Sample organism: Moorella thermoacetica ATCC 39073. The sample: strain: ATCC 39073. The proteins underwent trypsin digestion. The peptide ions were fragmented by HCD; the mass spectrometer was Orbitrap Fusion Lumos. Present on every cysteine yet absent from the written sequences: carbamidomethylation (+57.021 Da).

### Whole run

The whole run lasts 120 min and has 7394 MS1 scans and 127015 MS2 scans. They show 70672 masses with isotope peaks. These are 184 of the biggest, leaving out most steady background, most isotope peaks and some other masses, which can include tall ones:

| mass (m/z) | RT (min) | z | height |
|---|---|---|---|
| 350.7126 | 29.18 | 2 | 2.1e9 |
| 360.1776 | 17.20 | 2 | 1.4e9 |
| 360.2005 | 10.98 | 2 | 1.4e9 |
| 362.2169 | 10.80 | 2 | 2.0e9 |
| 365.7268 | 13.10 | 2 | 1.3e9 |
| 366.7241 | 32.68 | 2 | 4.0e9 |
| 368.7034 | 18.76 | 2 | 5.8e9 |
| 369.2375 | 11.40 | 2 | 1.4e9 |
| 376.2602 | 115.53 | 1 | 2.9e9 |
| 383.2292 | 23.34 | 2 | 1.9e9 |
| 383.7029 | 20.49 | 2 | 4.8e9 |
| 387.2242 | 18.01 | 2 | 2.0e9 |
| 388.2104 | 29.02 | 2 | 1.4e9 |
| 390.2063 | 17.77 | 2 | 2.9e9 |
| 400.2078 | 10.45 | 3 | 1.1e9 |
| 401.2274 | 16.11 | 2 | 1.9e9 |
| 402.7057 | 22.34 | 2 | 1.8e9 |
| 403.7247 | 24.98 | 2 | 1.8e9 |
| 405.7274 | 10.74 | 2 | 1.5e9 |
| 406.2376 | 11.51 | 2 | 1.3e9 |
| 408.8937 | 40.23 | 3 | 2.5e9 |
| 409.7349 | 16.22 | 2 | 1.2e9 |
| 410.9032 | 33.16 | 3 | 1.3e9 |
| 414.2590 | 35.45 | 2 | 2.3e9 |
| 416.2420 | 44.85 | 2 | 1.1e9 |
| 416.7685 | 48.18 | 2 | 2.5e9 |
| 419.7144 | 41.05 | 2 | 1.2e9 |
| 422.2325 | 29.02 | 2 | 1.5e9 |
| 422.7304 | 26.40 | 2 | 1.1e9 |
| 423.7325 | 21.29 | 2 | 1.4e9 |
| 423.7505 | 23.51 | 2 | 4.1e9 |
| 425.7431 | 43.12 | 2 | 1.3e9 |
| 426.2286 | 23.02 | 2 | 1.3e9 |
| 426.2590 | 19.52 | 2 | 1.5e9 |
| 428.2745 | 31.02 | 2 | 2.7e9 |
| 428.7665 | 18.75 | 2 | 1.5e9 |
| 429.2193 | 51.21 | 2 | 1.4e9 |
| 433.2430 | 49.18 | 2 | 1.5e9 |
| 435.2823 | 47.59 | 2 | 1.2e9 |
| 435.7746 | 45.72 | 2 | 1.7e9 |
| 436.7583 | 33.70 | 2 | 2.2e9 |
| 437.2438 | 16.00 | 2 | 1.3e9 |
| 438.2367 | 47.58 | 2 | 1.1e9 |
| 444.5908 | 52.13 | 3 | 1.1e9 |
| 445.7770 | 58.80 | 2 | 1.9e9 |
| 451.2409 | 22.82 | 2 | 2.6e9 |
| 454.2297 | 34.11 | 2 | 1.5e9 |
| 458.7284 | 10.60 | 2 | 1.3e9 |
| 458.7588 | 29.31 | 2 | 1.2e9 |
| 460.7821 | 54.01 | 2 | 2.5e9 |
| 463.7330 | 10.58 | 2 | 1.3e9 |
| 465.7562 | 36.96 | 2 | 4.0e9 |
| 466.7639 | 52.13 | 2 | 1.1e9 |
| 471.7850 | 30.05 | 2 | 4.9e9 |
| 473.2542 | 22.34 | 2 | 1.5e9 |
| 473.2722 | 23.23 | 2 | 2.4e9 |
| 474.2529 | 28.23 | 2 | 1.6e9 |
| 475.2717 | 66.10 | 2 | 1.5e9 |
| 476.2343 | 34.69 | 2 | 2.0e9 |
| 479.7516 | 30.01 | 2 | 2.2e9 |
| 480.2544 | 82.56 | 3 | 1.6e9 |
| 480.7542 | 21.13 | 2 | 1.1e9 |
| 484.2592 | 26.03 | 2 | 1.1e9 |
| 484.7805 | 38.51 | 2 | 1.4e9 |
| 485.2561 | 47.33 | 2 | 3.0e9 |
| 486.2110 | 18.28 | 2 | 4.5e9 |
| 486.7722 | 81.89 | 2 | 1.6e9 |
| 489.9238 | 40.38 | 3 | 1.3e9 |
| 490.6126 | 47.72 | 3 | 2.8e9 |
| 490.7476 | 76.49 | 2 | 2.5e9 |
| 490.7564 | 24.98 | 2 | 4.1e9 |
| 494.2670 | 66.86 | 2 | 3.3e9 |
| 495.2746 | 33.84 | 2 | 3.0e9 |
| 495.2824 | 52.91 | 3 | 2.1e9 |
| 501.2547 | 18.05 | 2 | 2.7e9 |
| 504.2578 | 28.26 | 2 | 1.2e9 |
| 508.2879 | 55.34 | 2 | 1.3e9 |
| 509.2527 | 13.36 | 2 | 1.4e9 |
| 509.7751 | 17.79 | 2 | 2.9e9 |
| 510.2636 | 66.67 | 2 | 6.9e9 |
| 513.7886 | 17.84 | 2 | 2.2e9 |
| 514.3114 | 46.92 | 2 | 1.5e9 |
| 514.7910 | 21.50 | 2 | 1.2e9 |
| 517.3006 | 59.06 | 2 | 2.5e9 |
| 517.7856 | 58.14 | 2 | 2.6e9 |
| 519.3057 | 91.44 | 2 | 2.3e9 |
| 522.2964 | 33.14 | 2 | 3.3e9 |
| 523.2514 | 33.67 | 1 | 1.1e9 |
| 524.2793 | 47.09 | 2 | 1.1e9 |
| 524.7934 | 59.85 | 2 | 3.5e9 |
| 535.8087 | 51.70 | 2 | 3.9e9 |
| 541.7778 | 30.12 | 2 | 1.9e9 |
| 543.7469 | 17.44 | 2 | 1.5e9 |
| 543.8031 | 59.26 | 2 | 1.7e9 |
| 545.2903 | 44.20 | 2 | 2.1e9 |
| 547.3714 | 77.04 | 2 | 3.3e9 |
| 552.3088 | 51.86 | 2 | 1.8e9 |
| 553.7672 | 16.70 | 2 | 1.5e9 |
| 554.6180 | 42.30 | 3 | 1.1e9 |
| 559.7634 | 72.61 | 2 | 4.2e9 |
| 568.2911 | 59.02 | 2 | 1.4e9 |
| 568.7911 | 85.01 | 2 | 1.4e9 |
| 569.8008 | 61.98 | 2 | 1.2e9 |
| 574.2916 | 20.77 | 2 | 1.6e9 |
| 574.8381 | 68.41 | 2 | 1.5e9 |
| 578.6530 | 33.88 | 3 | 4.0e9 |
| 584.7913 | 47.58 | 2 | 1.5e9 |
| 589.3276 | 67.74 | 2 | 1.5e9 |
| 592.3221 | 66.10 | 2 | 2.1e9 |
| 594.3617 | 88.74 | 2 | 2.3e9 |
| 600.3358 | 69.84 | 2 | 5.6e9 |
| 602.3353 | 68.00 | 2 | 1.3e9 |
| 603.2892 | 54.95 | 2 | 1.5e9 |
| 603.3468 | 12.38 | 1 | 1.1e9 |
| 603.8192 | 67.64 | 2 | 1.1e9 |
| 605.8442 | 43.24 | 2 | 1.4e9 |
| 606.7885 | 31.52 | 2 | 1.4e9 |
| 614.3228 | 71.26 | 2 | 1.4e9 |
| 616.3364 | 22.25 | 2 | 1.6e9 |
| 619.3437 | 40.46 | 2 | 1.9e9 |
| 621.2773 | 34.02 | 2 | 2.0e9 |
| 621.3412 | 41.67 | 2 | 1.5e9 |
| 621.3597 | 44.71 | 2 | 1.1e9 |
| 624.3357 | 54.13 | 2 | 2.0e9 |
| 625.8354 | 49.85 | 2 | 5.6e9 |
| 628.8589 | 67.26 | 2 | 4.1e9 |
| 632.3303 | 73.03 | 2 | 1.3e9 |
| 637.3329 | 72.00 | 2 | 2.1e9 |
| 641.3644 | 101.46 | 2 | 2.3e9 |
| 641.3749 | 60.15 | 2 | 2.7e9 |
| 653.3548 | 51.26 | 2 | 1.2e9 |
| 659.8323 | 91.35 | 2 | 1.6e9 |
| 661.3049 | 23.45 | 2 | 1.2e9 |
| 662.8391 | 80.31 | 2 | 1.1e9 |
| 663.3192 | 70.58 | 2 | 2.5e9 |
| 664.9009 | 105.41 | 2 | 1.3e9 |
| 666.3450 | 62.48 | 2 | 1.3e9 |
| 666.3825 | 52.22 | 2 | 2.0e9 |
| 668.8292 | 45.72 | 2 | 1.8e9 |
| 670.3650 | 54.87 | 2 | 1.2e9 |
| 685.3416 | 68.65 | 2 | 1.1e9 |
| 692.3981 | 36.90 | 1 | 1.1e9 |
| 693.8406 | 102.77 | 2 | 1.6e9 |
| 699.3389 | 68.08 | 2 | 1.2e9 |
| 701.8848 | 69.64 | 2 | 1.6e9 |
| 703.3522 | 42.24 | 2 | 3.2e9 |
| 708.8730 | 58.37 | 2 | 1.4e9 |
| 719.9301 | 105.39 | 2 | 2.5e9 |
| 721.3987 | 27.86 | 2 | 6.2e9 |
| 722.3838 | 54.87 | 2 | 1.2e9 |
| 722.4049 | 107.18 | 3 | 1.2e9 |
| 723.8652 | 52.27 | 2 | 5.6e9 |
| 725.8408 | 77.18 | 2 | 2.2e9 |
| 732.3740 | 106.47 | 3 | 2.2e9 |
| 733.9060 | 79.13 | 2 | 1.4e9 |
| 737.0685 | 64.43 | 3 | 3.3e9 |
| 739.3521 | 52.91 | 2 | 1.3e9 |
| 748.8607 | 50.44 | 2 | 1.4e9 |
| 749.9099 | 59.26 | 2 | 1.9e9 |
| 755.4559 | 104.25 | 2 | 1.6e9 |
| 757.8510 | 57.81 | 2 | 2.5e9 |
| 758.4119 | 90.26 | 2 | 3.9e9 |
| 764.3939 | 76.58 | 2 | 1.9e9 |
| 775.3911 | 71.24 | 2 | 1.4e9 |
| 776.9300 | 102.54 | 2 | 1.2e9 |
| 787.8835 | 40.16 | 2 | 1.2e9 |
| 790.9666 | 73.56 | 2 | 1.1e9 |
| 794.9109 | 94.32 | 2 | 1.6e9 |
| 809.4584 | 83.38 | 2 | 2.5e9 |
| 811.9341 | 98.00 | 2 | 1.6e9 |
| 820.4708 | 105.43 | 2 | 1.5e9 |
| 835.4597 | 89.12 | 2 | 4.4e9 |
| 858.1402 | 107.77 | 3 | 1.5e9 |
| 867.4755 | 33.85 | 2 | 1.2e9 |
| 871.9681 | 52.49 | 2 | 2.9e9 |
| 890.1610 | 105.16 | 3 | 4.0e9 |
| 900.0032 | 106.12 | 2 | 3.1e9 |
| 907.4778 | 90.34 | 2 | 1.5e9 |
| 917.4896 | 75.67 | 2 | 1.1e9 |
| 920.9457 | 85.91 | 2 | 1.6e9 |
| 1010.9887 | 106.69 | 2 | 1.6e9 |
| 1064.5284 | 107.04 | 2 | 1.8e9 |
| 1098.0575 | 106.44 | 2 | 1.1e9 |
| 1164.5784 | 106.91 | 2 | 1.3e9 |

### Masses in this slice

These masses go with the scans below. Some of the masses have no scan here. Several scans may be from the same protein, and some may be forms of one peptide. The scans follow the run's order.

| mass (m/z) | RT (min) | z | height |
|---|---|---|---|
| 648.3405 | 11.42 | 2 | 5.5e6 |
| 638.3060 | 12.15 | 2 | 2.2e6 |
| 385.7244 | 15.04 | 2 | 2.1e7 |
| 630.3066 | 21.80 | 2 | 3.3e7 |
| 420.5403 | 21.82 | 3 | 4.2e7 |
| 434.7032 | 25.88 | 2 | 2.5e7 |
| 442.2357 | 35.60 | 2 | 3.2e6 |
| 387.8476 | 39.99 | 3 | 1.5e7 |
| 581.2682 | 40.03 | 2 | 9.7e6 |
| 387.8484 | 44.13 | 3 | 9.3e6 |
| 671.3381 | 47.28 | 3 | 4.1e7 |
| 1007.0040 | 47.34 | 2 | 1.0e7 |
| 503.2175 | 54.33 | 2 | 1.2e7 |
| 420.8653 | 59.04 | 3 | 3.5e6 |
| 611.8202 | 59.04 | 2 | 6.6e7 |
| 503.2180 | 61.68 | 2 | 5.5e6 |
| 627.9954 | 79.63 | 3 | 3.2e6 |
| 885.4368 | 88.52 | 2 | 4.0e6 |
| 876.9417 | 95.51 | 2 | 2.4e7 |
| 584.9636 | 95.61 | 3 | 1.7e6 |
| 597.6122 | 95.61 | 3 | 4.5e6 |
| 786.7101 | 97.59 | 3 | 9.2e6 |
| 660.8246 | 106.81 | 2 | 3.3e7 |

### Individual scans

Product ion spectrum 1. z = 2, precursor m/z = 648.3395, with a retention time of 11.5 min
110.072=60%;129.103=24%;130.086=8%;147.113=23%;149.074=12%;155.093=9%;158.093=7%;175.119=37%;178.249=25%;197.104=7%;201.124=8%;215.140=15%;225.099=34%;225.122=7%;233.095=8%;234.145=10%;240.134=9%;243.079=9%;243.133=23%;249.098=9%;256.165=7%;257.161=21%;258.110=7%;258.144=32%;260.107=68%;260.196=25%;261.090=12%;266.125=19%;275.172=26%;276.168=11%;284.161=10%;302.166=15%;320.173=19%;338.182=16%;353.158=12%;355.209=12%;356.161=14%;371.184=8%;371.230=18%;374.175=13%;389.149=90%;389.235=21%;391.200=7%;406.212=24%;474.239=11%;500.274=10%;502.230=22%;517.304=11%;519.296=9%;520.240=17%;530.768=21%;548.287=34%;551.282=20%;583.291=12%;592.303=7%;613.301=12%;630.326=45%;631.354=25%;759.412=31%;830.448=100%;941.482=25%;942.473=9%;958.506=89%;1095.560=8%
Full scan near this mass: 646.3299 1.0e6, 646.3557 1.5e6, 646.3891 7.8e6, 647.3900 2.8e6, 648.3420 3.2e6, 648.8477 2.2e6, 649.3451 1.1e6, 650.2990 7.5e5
Peak identities:
175.12,y1 +R
276.17,y2 +T
631.35,y5 +NQL
759.41,y6 +Q
830.45,y7 +A
958.51,y8 +Q
1095.56,y9 +H
548.29,y9++
201.12,b2 +IS
338.18,b3 +H
158.09,y1-NH3
941.48,y8-NH3
583.29,y10-NH3++
320.17,b3-H2O
353.16,internal SHQ
110.07,immonium H
Best match: ISHQAQNQLTR (strong)

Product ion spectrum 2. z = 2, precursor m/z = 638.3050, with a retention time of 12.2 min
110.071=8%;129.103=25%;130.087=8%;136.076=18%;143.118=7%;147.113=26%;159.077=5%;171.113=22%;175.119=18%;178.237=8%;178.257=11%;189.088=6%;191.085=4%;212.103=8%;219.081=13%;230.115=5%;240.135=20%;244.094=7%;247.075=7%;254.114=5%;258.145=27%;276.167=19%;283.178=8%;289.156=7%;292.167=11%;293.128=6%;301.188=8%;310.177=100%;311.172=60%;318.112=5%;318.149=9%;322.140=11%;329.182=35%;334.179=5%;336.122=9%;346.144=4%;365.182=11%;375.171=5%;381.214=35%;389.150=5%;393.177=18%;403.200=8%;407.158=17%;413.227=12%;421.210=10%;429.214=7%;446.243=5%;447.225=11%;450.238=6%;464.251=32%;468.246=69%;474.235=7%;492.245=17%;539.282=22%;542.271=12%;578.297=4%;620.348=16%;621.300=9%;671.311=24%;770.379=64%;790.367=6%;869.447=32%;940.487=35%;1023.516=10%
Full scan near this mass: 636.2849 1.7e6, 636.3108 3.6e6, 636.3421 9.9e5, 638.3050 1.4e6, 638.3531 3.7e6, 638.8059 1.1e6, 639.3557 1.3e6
Peak identities:
175.12,y1 +R
276.17,y2 +T
413.23,y3 +H
542.27,y4 +E
671.31,y5 +E
770.38,y6 +V
869.45,y7 +V
940.49,y8 +A
189.09,b2 +ST
336.12,b3 +M[Oxidation]
407.16,b4 +A
1023.52,y9-CH4SO
318.11,b3-H2O
389.15,b4-H2O
318.15,internal M[Oxidation]AV
110.07,immonium H
Best match: STM[Oxidation]AVVEEHTR (very strong)

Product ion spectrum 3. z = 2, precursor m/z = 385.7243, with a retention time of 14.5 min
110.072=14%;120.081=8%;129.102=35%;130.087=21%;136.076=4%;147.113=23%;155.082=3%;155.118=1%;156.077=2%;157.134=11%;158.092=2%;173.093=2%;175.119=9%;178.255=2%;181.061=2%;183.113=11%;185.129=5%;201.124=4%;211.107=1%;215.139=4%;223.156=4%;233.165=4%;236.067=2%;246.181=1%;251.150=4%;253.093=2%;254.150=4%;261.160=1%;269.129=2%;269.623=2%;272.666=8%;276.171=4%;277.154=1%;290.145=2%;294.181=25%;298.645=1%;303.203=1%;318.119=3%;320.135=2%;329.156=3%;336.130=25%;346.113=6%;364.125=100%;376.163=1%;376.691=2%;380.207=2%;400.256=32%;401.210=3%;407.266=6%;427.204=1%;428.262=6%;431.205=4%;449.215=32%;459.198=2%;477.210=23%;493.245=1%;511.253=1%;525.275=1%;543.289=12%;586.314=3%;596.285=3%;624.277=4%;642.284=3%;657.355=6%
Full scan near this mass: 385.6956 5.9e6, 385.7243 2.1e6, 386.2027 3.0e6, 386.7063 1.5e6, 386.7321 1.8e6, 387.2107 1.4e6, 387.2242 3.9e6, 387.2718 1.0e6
Peak identities:
147.11,y1 +K
246.18,y2 +V
303.20,y3 +G
400.26,y4 +P
586.31,y6 +AD
657.36,y7 +A
185.13,b2 +LA
129.10,y1-H2O
130.09,y1-NH3
157.13,a2
254.15,internal PGV
Best match: LAADPGVK (very strong)

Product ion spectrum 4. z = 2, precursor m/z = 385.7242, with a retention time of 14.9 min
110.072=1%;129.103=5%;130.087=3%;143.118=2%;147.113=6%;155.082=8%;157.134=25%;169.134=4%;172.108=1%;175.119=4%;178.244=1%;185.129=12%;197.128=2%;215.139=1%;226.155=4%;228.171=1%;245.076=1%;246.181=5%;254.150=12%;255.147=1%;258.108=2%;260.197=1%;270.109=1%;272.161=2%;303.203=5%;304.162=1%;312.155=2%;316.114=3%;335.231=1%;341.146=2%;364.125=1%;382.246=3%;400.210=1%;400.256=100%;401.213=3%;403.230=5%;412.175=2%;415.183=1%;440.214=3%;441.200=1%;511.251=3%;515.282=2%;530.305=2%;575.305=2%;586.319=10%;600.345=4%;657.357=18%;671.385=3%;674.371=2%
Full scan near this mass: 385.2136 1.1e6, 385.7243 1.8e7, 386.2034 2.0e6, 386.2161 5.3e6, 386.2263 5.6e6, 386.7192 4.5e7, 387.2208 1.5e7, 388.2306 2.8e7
Same precursor as scan 3 and at about the same time. Recurring here: that scan's b2, y1, y2, y3, y4, y6 and y7.
Peak identities:
147.11,y1 +K
246.18,y2 +V
303.20,y3 +G
400.26,y4 +P
515.28,y5 +D
586.32,y6 +A
657.36,y7 +A
185.13,b2 +LA
129.10,y1-H2O
130.09,y1-NH3
382.25,y4-H2O
157.13,a2
228.17,a3
155.08,internal PG
254.15,internal PGV
258.11,internal AAD
270.11,internal DPG
341.15,internal ADPG
Best match: LAADPGVK (very strong)

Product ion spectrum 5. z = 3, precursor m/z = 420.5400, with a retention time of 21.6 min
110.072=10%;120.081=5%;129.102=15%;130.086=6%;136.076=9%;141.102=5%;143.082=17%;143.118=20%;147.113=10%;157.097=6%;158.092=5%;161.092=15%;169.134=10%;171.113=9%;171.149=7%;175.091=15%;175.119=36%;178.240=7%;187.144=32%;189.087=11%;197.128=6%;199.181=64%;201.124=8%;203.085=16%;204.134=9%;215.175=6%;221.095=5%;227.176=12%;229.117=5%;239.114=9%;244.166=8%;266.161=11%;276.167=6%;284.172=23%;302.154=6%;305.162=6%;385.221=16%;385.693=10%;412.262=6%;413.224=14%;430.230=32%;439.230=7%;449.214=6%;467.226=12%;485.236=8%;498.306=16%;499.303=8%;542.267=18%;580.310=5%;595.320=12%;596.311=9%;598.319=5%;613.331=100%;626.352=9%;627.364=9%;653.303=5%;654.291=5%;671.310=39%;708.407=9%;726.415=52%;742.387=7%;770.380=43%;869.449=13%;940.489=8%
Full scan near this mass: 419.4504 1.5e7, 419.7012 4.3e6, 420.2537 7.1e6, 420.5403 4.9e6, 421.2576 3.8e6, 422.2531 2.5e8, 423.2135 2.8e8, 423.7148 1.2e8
Against scan 2, this peptide measures about 16.00 Da lighter. Shared peaks include that scan's y1, y2, y3, y4, y5, y6, y7 and y8.
Peak identities:
175.12,y1 +R
276.17,y2 +T
413.22,y3 +H
542.27,y4 +E
671.31,y5 +E
770.38,y6 +V
385.69,y6++
869.45,y7 +V
940.49,y8 +A
189.09,b2 +ST
158.09,y1-NH3
653.30,y5-H2O
654.29,y5-NH3
161.09,a2
302.15,internal MAV
110.07,immonium H
Best match: STMAVVEEHTR (very strong)

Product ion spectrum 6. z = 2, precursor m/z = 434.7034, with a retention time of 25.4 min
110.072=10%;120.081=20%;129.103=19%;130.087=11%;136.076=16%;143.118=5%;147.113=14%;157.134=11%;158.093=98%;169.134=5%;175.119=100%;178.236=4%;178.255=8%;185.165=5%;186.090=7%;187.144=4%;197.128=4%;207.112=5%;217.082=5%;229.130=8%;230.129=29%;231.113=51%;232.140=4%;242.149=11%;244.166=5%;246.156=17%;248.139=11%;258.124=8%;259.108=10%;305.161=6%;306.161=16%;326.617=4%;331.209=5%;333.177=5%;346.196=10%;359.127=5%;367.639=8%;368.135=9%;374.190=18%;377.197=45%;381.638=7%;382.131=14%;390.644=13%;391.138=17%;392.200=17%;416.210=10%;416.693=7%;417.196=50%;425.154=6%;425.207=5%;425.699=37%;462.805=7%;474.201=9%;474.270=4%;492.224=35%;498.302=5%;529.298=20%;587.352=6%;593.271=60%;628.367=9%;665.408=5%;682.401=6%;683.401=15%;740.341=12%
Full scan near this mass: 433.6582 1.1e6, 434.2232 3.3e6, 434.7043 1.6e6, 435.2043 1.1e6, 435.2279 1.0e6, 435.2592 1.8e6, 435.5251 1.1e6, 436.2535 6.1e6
Peak identities:
175.12,y1 +R
246.16,y2 +A
377.20,y3 +M
492.22,y4 +D
593.27,y5 +T
740.34,y6 +F
158.09,y1-NH3
229.13,y2-NH3
258.12,b2-H2O
259.11,b2-NH3
474.20,b4-H2O
248.14,a2
425.70,prec-H2O++
217.08,internal TD
120.08,immonium F
Best match: QFTDMAR (very strong)

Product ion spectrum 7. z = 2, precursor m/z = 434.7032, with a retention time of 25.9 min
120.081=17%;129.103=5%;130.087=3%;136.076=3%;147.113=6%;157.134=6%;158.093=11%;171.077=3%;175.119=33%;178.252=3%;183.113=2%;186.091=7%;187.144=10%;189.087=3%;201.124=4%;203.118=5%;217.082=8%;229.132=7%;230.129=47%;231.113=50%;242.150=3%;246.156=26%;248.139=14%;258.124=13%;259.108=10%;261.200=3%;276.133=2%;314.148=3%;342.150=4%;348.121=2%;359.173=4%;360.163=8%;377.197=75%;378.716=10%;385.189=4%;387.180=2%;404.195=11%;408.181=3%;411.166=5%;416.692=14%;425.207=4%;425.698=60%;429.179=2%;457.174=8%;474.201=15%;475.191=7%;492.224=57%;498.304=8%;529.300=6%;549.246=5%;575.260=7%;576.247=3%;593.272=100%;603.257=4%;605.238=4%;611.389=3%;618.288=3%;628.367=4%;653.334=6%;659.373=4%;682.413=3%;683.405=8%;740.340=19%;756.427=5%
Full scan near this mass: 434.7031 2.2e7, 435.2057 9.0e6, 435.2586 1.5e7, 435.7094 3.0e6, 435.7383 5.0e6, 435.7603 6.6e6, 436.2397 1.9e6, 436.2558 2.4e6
The same precursor as scan 6 and at about the same time. The peaks in common include scan 6's y1, y2, y3, y4, y5 and y6.
Peak identities:
175.12,y1 +R
246.16,y2 +A
377.20,y3 +M
492.22,y4 +D
593.27,y5 +T
740.34,y6 +F
276.13,b2 +QF
158.09,y1-NH3
229.13,y2-NH3
575.26,y5-H2O
576.25,y5-NH3
258.12,b2-H2O
259.11,b2-NH3
359.17,b3-H2O
474.20,b4-H2O
605.24,b5-H2O
248.14,a2
425.70,prec-H2O++
189.09,internal TD-CO
217.08,internal TD
348.12,internal TDM
120.08,immonium F
Best match: QFTDMAR (very strong)

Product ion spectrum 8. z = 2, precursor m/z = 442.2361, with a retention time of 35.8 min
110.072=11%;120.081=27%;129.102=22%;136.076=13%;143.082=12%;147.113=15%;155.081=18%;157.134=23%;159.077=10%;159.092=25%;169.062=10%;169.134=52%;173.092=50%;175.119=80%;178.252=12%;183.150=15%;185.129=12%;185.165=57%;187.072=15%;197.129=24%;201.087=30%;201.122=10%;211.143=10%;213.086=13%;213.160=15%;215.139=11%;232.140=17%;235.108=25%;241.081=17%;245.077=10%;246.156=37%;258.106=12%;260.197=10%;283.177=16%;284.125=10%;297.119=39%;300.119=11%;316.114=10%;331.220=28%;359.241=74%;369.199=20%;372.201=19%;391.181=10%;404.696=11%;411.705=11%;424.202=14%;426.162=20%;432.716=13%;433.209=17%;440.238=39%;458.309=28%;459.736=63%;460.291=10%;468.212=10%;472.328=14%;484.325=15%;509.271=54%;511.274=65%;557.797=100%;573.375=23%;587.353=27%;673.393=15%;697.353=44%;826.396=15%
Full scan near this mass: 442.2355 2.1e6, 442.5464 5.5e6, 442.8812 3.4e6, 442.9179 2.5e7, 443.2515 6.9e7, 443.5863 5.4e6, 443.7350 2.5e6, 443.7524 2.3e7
Peak identities:
175.12,y1 +R
246.16,y2 +A
359.24,y3 +L
458.31,y4 +V
587.35,y5 +E
169.06,b2 +[Gln->pyro-Glu]-QG
297.12,b3 +Q
426.16,b4 +E
Best match: [Gln->pyro-Glu]-QGQEVLAR (very strong)

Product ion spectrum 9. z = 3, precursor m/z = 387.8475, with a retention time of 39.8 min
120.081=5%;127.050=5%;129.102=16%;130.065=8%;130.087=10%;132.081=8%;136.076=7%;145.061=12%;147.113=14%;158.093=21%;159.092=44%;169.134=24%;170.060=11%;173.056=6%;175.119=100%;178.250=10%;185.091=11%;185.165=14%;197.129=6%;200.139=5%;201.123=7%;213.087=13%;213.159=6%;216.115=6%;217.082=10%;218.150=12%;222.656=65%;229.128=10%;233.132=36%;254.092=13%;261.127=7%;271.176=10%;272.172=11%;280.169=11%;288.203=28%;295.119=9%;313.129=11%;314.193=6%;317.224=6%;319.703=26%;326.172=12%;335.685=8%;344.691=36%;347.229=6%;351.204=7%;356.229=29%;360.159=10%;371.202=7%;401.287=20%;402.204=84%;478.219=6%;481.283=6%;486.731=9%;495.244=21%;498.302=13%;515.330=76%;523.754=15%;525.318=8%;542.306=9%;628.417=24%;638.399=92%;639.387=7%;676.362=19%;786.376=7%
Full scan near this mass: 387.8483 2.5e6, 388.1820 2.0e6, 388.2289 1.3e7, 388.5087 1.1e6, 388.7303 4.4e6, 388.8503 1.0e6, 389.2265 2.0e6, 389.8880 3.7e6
Peak identities:
175.12,y1 +R
222.66,y3++ +LR
280.17,y4++ +D
344.69,y5++ +E
402.20,y6++ +D
495.24,y7++ +W
523.75,y8++ +G
173.06,b2 +DG
158.09,y1-NH3
314.19,y2-NH3
542.31,y4-NH3
335.69,y5-H2O++
786.38,y6-NH3
486.73,y7-NH3++
145.06,a2
159.09,immonium W
Best match: DGWDEDLRR (very strong)

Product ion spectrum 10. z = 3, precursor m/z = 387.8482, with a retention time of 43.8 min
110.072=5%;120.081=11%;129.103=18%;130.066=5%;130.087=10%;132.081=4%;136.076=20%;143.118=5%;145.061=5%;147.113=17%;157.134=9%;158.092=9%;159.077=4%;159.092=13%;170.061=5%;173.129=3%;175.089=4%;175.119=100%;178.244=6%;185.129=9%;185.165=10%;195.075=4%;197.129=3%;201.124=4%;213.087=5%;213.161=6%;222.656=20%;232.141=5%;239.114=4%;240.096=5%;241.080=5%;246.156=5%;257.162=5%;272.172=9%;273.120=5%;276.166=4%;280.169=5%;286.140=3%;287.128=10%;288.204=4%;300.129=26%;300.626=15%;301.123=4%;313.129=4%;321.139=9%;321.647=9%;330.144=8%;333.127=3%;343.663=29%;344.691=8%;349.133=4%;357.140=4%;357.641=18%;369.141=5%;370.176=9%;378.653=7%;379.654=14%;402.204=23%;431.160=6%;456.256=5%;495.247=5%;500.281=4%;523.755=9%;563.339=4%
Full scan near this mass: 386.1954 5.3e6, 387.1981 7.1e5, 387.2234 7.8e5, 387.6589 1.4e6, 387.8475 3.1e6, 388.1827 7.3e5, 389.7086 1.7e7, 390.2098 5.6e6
The same precursor as scan 9, but 4 min later. The peaks in common include scan 9's y1, y3++, y4++, y5++, y6++, y7++ and y8++.
Peak identities:
175.12,y1 +R
222.66,y3++ +LR
280.17,y4++ +D
344.69,y5++ +E
402.20,y6++ +D
495.25,y7++ +W
523.76,y8++ +G
158.09,y1-NH3
145.06,a2
431.16,internal WDE
159.09,immonium W
Best match: DGWDEDLRR (very strong)

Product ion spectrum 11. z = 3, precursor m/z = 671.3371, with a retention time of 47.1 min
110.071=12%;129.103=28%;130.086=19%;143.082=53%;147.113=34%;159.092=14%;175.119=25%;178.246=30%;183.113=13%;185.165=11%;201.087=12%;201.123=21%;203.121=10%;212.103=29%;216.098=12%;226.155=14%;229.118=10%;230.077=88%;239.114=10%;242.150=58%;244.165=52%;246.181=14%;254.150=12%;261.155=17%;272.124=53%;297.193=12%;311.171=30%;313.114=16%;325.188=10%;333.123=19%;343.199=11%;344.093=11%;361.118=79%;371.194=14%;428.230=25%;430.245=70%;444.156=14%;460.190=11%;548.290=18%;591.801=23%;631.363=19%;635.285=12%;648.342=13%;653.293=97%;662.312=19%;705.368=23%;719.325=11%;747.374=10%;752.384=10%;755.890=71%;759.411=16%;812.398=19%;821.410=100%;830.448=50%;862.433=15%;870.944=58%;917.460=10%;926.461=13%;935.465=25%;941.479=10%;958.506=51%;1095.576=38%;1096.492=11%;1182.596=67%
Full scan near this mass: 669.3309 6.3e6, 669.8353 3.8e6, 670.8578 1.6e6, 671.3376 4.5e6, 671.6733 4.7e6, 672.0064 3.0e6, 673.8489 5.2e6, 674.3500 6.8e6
Against scan 1, the neutral mass is about 716.33 Da heavier. Shared peaks include scan 1's y1, y6, y7, y8, y9 and y9++.
Peak identities:
175.12,y1 +R
759.41,y6
830.45,y7 +A
958.51,y8 +Q
1095.58,y9 +H
548.29,y9++
1182.60,y10 +S
591.80,y10++
648.34,y11++ +I
705.37,y12++ +N
755.89,y13++ +T
821.41,y14++ +M
870.94,y15++ +V
935.47,y16++ +E
143.08,b2 +AA
272.12,b3 +E
371.19,b4 +V
941.48,y8-NH3
747.37,y13-NH3++
862.43,y15-NH3++
926.46,y16-H2O++
812.40,b8-H2O
343.20,a4
183.11,internal IS-H2O
201.09,internal AE
201.12,internal IS
216.10,internal TN
229.12,internal EV
242.15,internal QL
110.07,immonium H
Best match: AAEVMTNISHQAQNQLTR (very strong)

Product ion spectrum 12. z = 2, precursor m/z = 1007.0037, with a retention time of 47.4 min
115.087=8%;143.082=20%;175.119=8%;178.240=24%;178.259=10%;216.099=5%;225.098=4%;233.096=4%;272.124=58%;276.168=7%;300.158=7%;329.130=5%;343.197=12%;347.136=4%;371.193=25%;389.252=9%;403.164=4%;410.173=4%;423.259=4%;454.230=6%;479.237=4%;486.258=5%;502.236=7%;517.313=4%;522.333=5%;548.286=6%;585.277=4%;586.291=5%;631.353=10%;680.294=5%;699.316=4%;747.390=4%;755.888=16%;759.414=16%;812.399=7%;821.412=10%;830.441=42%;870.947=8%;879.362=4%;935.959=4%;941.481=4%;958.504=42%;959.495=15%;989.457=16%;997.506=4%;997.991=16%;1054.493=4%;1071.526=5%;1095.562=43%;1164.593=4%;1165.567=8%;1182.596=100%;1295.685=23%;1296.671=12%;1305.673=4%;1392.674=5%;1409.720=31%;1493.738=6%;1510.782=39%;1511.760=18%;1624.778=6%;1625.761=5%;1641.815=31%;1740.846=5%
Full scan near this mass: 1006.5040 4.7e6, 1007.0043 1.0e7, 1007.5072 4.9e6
Peak identities:
175.12,y1 +R
276.17,y2 +T
389.25,y3 +L
517.31,y4 +Q
631.35,y5 +N
759.41,y6 +Q
830.44,y7 +A
958.50,y8 +Q
1095.56,y9 +H
548.29,y9++
1182.60,y10 +S
1295.69,y11 +I
1409.72,y12 +N
1510.78,y13 +T
755.89,y13++
1641.82,y14 +M
821.41,y14++
870.95,y15++ +V
143.08,b2 +AA
272.12,b3 +E
371.19,b4 +V
502.24,b5 +M
1054.49,b10
941.48,y8-NH3
1164.59,y10-H2O
1165.57,y10-NH3
1392.67,y12-NH3
1493.74,y13-NH3
747.39,y13-NH3++
1624.78,y14-NH3
585.28,b6-H2O
699.32,b7-H2O
812.40,b8-H2O
115.09,a2
343.20,a4
997.51,prec-H2O++
997.99,prec-NH3++
216.10,internal TN
225.10,internal SH
233.10,internal MT
300.16,internal AEV
329.13,internal MTN-H2O
347.14,internal MTN
Best match: AAEVMTNISHQAQNQLTR at M+1 (very strong)

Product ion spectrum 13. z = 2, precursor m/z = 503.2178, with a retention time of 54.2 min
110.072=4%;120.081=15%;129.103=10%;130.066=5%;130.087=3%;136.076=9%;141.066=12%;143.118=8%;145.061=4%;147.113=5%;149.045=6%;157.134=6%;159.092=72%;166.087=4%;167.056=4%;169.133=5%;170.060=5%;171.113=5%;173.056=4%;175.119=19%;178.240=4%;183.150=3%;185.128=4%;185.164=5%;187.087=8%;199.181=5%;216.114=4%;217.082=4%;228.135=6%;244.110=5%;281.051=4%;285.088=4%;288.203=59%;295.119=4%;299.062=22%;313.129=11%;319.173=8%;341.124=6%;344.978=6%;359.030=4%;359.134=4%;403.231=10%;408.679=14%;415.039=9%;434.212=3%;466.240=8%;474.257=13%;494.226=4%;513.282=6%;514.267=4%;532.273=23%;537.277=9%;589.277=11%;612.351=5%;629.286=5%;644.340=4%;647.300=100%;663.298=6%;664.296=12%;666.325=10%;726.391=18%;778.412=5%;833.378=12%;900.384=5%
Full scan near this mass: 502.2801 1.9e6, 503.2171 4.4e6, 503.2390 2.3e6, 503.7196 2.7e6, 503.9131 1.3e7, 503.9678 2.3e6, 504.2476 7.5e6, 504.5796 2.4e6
Peak identities:
175.12,y1 +R
288.20,y2 +L
403.23,y3 +D
532.27,y4 +E
647.30,y5 +D
833.38,y6 +W
173.06,b2 +DG
359.13,b3 +W
514.27,y4-H2O
629.29,y5-H2O
408.68,y6-NH3++
341.12,b3-H2O
145.06,a2
216.11,internal GW-CO
244.11,internal GW
159.09,immonium W
Best match: DGWDEDLR (very strong)
Probable second peptide in the scan: QFHQFGVEAFGSR/3 at m/z 503.91, with y3 319.17, y4 466.24, y5 537.28, y6 666.33

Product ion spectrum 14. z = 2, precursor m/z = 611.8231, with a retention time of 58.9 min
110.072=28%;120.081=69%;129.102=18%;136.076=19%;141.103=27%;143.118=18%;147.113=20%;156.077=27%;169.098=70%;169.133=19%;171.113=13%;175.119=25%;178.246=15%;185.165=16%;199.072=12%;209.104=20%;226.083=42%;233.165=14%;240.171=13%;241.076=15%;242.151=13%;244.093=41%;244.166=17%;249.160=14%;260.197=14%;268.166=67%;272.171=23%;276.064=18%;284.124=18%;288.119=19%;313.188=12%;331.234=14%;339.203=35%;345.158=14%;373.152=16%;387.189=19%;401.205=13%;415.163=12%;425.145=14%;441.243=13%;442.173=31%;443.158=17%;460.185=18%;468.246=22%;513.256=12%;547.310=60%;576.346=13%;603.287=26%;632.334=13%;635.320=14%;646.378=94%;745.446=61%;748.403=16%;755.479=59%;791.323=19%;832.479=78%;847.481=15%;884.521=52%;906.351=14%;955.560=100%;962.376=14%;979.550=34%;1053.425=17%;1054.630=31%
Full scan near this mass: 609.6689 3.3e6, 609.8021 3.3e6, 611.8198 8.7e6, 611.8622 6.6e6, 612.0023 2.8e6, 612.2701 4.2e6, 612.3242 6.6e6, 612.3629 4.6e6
Peak identities:
147.11,y1 +K
260.20,y2 +I
331.23,y3 +A
547.31,y5 +SE
646.38,y6 +V
745.45,y7 +V
832.48,y8 +S
979.55,y9 +F
244.09,b2 +EN
129.10,y1-H2O
226.08,b2-H2O
373.15,b3-H2O
460.19,b4-H2O
288.12,internal SEA
387.19,internal VSEA
401.21,internal SEAI
120.08,immonium F
Best match: ENFSVVSEAIK (very strong)

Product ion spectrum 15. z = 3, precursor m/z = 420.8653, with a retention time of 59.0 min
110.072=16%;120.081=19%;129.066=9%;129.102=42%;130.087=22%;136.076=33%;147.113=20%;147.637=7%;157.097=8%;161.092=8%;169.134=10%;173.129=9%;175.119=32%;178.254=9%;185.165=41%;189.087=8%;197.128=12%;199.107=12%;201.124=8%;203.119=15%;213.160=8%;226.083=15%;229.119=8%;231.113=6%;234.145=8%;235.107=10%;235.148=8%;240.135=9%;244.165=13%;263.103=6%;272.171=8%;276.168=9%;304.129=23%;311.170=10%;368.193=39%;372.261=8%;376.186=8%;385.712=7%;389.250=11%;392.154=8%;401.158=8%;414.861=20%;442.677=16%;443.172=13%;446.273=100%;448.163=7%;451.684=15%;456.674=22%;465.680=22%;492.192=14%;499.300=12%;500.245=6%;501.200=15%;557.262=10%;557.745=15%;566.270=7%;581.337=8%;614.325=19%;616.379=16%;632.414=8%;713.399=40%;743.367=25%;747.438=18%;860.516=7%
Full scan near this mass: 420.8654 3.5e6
Peak identities:
147.11,y1 +K
566.27,y10++
129.10,y1-H2O
130.09,y1-NH3
500.25,y9-H2O++
557.26,y10-H2O++
226.08,b2-H2O
414.86,prec-H2O+++
120.08,immonium F
Best match: ENFSVVSEAIK + a potassium ion in place of a proton (+37.956 Da) (site open) (very weak)

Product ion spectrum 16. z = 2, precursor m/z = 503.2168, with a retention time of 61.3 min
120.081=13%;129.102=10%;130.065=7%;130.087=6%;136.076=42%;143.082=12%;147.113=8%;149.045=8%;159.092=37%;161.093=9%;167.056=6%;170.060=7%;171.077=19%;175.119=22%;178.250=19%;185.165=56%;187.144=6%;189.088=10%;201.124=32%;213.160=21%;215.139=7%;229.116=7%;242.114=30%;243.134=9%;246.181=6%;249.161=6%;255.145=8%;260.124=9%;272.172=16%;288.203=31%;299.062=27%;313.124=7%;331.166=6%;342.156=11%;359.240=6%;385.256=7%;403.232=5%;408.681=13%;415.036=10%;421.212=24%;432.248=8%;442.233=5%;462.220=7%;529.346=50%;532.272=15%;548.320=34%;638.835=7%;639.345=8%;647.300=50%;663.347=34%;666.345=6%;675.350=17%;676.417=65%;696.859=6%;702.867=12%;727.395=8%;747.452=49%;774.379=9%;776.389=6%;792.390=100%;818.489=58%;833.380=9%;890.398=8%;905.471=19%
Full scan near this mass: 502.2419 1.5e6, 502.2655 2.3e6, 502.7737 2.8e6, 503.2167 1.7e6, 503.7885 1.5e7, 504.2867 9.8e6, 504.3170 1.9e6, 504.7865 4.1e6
Same precursor as scan 13, but 7 min later. The peaks in common include that scan's y1, y2, y3, y4, y5 and y6.
Peak identities:
175.12,y1 +R
288.20,y2 +L
403.23,y3 +D
532.27,y4 +E
647.30,y5 +D
833.38,y6 +W
890.40,y7 +G
408.68,y6-NH3++
159.09,immonium W
Best match: DGWDEDLR (very strong)
Probable second peptide in the scan: VLEDYLPR/2 at m/z 502.77, with b2 213.16, y2 272.17, y3 385.26, y4 548.32, y5 663.35, y6 792.39, y7 905.47

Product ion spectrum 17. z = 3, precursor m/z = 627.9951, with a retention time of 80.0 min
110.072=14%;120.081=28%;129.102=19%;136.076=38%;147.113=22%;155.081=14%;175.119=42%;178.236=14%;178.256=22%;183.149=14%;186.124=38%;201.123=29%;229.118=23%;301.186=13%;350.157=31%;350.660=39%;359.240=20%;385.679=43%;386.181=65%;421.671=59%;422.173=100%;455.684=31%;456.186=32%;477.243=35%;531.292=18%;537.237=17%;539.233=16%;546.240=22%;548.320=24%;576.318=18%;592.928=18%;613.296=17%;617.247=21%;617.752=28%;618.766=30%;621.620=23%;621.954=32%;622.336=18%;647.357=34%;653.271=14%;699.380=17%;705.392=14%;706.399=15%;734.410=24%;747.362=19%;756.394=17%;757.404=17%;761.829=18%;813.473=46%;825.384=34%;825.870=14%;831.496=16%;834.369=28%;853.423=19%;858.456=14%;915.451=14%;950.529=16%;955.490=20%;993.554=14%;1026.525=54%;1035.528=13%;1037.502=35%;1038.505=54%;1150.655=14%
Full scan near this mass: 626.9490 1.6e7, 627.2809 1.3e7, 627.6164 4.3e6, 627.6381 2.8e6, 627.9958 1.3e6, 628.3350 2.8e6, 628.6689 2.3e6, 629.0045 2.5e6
Peak identities:
147.11,y1 +K
825.38,y7
1035.53,y9 +PI
129.10,y1-H2O
757.40,b7-H2O
576.32,b11-H2O++
120.08,immonium F
Best match: KMEATTLAPILDDTFSK at M+1 (very weak) / GFGKRTSLEEYRPQGR at M+1 (very weak)
The fragments do not clearly separate these candidates.

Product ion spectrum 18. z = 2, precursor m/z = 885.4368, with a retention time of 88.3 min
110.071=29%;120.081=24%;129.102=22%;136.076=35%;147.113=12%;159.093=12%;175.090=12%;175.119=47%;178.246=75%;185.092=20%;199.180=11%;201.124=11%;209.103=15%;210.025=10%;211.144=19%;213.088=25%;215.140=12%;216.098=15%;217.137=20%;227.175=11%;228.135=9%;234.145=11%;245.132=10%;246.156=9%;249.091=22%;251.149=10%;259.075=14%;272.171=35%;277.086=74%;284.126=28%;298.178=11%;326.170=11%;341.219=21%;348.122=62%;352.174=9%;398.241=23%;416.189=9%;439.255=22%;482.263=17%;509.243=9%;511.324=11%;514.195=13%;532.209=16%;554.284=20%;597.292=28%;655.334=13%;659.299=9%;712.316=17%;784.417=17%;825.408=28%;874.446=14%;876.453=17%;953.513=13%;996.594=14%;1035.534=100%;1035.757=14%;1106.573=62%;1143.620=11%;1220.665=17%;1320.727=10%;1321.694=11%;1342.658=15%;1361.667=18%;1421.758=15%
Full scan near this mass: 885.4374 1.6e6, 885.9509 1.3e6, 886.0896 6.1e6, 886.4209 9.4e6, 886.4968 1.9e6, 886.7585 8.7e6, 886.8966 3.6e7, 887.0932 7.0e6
Peak identities:
147.11,y1 +K
234.15,y2 +S
482.26,y4 +TF
597.29,y5 +D
712.32,y6 +D
825.41,y7 +L
1035.53,y9 +PI
1106.57,y10 +A
1320.73,y12 +TL
1421.76,y13 +T
277.09,b2 +M[Oxidation]E
348.12,b3 +A
129.10,y1-H2O
213.09,b2-CH4SO
259.08,b2-H2O
284.13,b3-CH4SO
532.21,b5-H2O
249.09,a2
439.26,internal PILD
554.28,internal PILDD
655.33,internal PILDDT
120.08,immonium F
Best match: M[Oxidation]EATTLAPILDDTFSK at M+1 (very strong)

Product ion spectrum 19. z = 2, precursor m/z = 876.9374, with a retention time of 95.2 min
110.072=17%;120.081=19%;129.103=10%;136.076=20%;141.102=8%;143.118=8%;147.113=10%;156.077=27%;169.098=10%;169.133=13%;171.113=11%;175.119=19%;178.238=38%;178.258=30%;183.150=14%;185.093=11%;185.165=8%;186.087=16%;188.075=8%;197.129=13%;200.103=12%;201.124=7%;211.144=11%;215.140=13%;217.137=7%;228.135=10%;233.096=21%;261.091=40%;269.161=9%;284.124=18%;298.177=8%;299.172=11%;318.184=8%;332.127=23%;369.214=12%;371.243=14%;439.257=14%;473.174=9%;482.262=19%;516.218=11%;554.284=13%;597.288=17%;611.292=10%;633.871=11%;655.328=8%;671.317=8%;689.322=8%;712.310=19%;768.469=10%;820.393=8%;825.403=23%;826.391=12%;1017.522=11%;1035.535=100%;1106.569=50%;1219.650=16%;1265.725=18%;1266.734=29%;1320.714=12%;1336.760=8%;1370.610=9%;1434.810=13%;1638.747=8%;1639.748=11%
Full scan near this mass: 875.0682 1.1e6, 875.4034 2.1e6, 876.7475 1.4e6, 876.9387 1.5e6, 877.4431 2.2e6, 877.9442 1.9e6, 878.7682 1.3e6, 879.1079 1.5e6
Peak identities:
147.11,y1 +K
482.26,y4 +TFS
597.29,y5 +D
712.31,y6 +D
825.40,y7 +L
1035.54,y9 +PI
1106.57,y10 +A
1219.65,y11 +L
1320.71,y12 +T
261.09,b2 +ME
332.13,b3 +A
129.10,y1-H2O
1017.52,y9-H2O
516.22,b5-H2O
233.10,a2
439.26,internal PILD
554.28,internal PILDD
655.33,internal PILDDT
120.08,immonium F
Best match: MEATTLAPILDDTFSK (very strong)

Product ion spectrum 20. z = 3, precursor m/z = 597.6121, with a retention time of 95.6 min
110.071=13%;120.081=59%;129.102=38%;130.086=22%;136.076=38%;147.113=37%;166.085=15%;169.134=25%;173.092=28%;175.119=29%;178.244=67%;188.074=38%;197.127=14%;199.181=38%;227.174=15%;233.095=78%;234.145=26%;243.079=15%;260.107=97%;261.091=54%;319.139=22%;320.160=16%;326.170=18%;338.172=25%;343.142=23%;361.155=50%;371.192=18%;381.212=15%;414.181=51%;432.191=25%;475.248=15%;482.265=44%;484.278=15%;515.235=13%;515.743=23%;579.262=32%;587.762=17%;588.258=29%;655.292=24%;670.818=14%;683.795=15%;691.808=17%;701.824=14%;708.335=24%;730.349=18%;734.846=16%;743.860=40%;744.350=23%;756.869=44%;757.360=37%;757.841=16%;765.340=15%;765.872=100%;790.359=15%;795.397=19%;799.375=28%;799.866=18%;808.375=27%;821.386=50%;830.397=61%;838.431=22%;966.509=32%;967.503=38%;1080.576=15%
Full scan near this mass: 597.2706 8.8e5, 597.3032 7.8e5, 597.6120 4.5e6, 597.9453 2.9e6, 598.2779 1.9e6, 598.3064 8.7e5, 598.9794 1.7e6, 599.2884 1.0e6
Peak identities:
147.11,y1 +K
234.15,y2 +S
381.21,y3 +F
482.27,y4 +T
730.35,y13++
765.87,y14++ +A
830.40,y15++ +E
261.09,b2 +ME
129.10,y1-H2O
130.09,y1-NH3
670.82,y12-H2O++
756.87,y14-H2O++
757.36,y14-NH3++
821.39,y15-H2O++
243.08,b2-H2O
233.10,a2
120.08,immonium F
Best match: MEATTLAPILDDTFSK and a calcium ion in place of two protons (+37.947 Da), position not fixed by the fragments (weak)

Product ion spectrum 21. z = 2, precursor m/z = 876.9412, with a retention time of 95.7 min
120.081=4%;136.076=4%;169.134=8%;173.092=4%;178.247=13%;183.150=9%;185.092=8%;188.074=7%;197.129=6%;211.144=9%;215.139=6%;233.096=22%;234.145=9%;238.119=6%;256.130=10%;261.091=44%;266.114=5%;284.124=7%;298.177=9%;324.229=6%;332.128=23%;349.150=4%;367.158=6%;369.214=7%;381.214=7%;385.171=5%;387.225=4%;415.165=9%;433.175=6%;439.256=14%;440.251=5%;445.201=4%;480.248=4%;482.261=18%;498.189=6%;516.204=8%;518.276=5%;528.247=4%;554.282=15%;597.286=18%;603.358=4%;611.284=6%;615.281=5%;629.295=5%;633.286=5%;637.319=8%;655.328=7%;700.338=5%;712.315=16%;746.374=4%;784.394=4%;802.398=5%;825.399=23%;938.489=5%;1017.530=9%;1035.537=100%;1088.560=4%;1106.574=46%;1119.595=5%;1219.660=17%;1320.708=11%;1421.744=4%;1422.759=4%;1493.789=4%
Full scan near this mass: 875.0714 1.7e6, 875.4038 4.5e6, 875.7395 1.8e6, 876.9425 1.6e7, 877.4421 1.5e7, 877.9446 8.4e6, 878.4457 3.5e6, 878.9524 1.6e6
The same precursor as scan 19. The peaks in common include that scan's y4, y5, y6, y7, y9, y10, y11 and y12.
Peak identities:
234.15,y2 +SK
381.21,y3 +F
482.26,y4 +T
597.29,y5 +D
712.32,y6 +D
825.40,y7 +L
938.49,y8 +I
1035.54,y9 +P
518.28,y9++
1106.57,y10 +A
1219.66,y11 +L
1320.71,y12 +T
1421.74,y13 +T
261.09,b2 +ME
332.13,b3 +A
433.18,b4 +T
1017.53,y9-H2O
1088.56,y10-H2O
415.17,b4-H2O
629.30,b6-H2O
700.34,b7-H2O
233.10,a2
173.09,internal AT
183.15,internal PI-CO
197.13,internal TL-H2O
211.14,internal PI
215.14,internal TL
324.23,internal PIL
387.23,internal ATTL
439.26,internal PILD
554.28,internal PILDD
655.33,internal PILDDT
120.08,immonium F
1422.76,y13 iso1
Best match: MEATTLAPILDDTFSK (very strong)

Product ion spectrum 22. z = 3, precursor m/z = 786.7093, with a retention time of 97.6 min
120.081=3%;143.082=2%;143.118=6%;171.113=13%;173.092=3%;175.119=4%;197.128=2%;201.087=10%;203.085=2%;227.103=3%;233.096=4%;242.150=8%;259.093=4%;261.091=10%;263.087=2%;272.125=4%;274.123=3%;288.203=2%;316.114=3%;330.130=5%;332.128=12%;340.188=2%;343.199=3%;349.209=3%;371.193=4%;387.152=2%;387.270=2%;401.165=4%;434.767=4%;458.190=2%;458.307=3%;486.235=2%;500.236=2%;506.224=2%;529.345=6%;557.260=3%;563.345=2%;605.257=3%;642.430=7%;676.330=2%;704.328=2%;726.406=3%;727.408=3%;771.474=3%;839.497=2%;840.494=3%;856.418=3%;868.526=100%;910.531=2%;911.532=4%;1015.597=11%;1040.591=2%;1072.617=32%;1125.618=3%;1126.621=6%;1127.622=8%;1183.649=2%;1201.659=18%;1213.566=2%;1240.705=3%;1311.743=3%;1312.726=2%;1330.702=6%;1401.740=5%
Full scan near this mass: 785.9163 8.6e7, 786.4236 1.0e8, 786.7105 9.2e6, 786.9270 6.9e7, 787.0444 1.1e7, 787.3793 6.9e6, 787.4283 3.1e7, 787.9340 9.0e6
Peak identities:
856.42,y8
1213.57,y11 +EEV
203.09,b2 +MA
274.12,b3 +A
Best match: MAAVAQ[Deamidated]ETAASIEEVAAATEEHK (weak) / MAAVAQETAASIEEVAAATEEHK at M+1 (very weak)
The extra dalton could be deamidation or an isotope peak.

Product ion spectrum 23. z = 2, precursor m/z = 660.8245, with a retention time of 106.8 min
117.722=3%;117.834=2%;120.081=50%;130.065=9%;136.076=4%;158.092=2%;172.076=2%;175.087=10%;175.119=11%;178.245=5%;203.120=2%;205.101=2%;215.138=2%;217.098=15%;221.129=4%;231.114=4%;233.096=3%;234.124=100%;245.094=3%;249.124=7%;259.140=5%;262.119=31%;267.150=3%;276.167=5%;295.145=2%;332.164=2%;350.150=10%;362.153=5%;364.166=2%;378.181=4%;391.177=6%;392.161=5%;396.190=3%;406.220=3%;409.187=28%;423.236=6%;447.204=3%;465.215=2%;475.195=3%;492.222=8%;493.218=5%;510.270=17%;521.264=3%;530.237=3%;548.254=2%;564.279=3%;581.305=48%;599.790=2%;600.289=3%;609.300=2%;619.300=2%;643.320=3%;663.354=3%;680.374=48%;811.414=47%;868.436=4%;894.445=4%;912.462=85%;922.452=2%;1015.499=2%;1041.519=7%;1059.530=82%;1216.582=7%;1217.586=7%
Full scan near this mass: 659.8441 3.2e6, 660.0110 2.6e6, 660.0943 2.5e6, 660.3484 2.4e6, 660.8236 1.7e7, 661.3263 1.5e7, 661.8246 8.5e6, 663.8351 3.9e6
Peak identities:
175.12,y1 +R
276.17,y2 +T
423.24,y3 +F
510.27,y4 +S
581.31,y5 +A
680.37,y6 +V
811.41,y7 +M
912.46,y8 +T
1059.53,y9 +F
262.12,b2 +NF
409.19,b3 +F
158.09,y1-NH3
259.14,y2-NH3
564.28,y5-NH3
894.45,y8-H2O
1041.52,y9-H2O
521.26,y9-H2O++
245.09,b2-NH3
391.18,b3-H2O
392.16,b3-NH3
492.22,b4-H2O
234.12,a2
203.12,internal MV-CO
205.10,internal TM-CO
221.13,internal FT-CO
231.11,internal MV
233.10,internal TM
249.12,internal FT
267.15,internal FF-CO
295.15,internal FF
332.16,internal TMV
378.18,internal FFT-H2O
396.19,internal FFT
120.08,immonium F
Best match: NFFTMVASFTR (very strong)

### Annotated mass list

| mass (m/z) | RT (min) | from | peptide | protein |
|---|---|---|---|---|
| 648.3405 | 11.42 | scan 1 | ISHQAQNQLTR | Methyl-accepting chemotaxis sensory transducer (Q2RGW4) |
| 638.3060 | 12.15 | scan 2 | STM[Oxidation]AVVEEHTR | Methyl-accepting chemotaxis sensory transducer (Q2RGW4) |
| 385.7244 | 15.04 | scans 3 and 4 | LAADPGVK | Methyl-accepting chemotaxis sensory transducer (Q2RGW4) |
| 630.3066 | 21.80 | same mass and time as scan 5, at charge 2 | STMAVVEEHTR | Methyl-accepting chemotaxis sensory transducer (Q2RGW4) |
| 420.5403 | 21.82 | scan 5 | STMAVVEEHTR | Methyl-accepting chemotaxis sensory transducer (Q2RGW4) |
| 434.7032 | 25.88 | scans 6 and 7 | QFTDMAR | Methyl-accepting chemotaxis sensory transducer (Q2RGW4) |
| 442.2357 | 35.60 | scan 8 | [Gln->pyro-Glu]-QGQEVLAR | Methyl-accepting chemotaxis sensory transducer (Q2RGW4) |
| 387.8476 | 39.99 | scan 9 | DGWDEDLRR | Methyl-accepting chemotaxis sensory transducer (Q2RGW4) |
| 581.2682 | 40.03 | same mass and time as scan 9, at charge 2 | DGWDEDLRR | Methyl-accepting chemotaxis sensory transducer (Q2RGW4) |
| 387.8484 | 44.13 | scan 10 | DGWDEDLRR | Methyl-accepting chemotaxis sensory transducer (Q2RGW4) |
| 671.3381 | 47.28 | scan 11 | AAEVMTNISHQAQNQLTR | Methyl-accepting chemotaxis sensory transducer (Q2RGW4) |
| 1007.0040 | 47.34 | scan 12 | AAEVMTNISHQAQNQLTR at M+1 | Methyl-accepting chemotaxis sensory transducer (Q2RGW4) |
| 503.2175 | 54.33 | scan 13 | DGWDEDLR | Methyl-accepting chemotaxis sensory transducer (Q2RGW4) |
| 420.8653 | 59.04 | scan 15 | ENFSVVSEAIK, carrying a potassium ion in place of a proton (+37.956 Da) at an undetermined site (only a guess) | Methyl-accepting chemotaxis sensory transducer (Q2RGW4), if the peptide is right |
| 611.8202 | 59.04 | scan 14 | ENFSVVSEAIK | Methyl-accepting chemotaxis sensory transducer (Q2RGW4) |
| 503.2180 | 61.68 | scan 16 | DGWDEDLR | Methyl-accepting chemotaxis sensory transducer (Q2RGW4) |
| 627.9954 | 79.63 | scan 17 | KMEATTLAPILDDTFSK at M+1 (only a guess) | Methyl-accepting chemotaxis sensory transducer (Q2RGW4), if the peptide is right |
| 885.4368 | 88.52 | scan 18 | M[Oxidation]EATTLAPILDDTFSK at M+1 | Methyl-accepting chemotaxis sensory transducer (Q2RGW4) |
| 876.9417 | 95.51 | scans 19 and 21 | MEATTLAPILDDTFSK | Methyl-accepting chemotaxis sensory transducer (Q2RGW4) |
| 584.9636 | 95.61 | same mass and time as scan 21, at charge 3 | MEATTLAPILDDTFSK | Methyl-accepting chemotaxis sensory transducer (Q2RGW4) |
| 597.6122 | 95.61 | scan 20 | MEATTLAPILDDTFSK, carrying a calcium ion in place of two protons (+37.947 Da) at an undetermined site (only a guess) | Methyl-accepting chemotaxis sensory transducer (Q2RGW4), if the peptide is right |
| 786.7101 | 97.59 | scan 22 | MAAVAQ[Deamidated]ETAASIEEVAAATEEHK (only a guess) | Methyl-accepting chemotaxis sensory transducer (Q2RGW4), if the peptide is right |
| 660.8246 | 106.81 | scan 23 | NFFTMVASFTR | Methyl-accepting chemotaxis sensory transducer (Q2RGW4) |

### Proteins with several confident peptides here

- Scans 1, 2, 3, 4, 5, 6, 7, 8, 9, 10, 11, 12, 13, 14, 16, 18, 19, 21 and 23: 11 peptides of Methyl-accepting chemotaxis sensory transducer (Moth_2029, Q2RGW4). These scans cover residues 331-341, 343-360, 394-431, 436-451 and 453-468 of its 552 residues. Scans 15, 17, 20 and 22 may belong here too.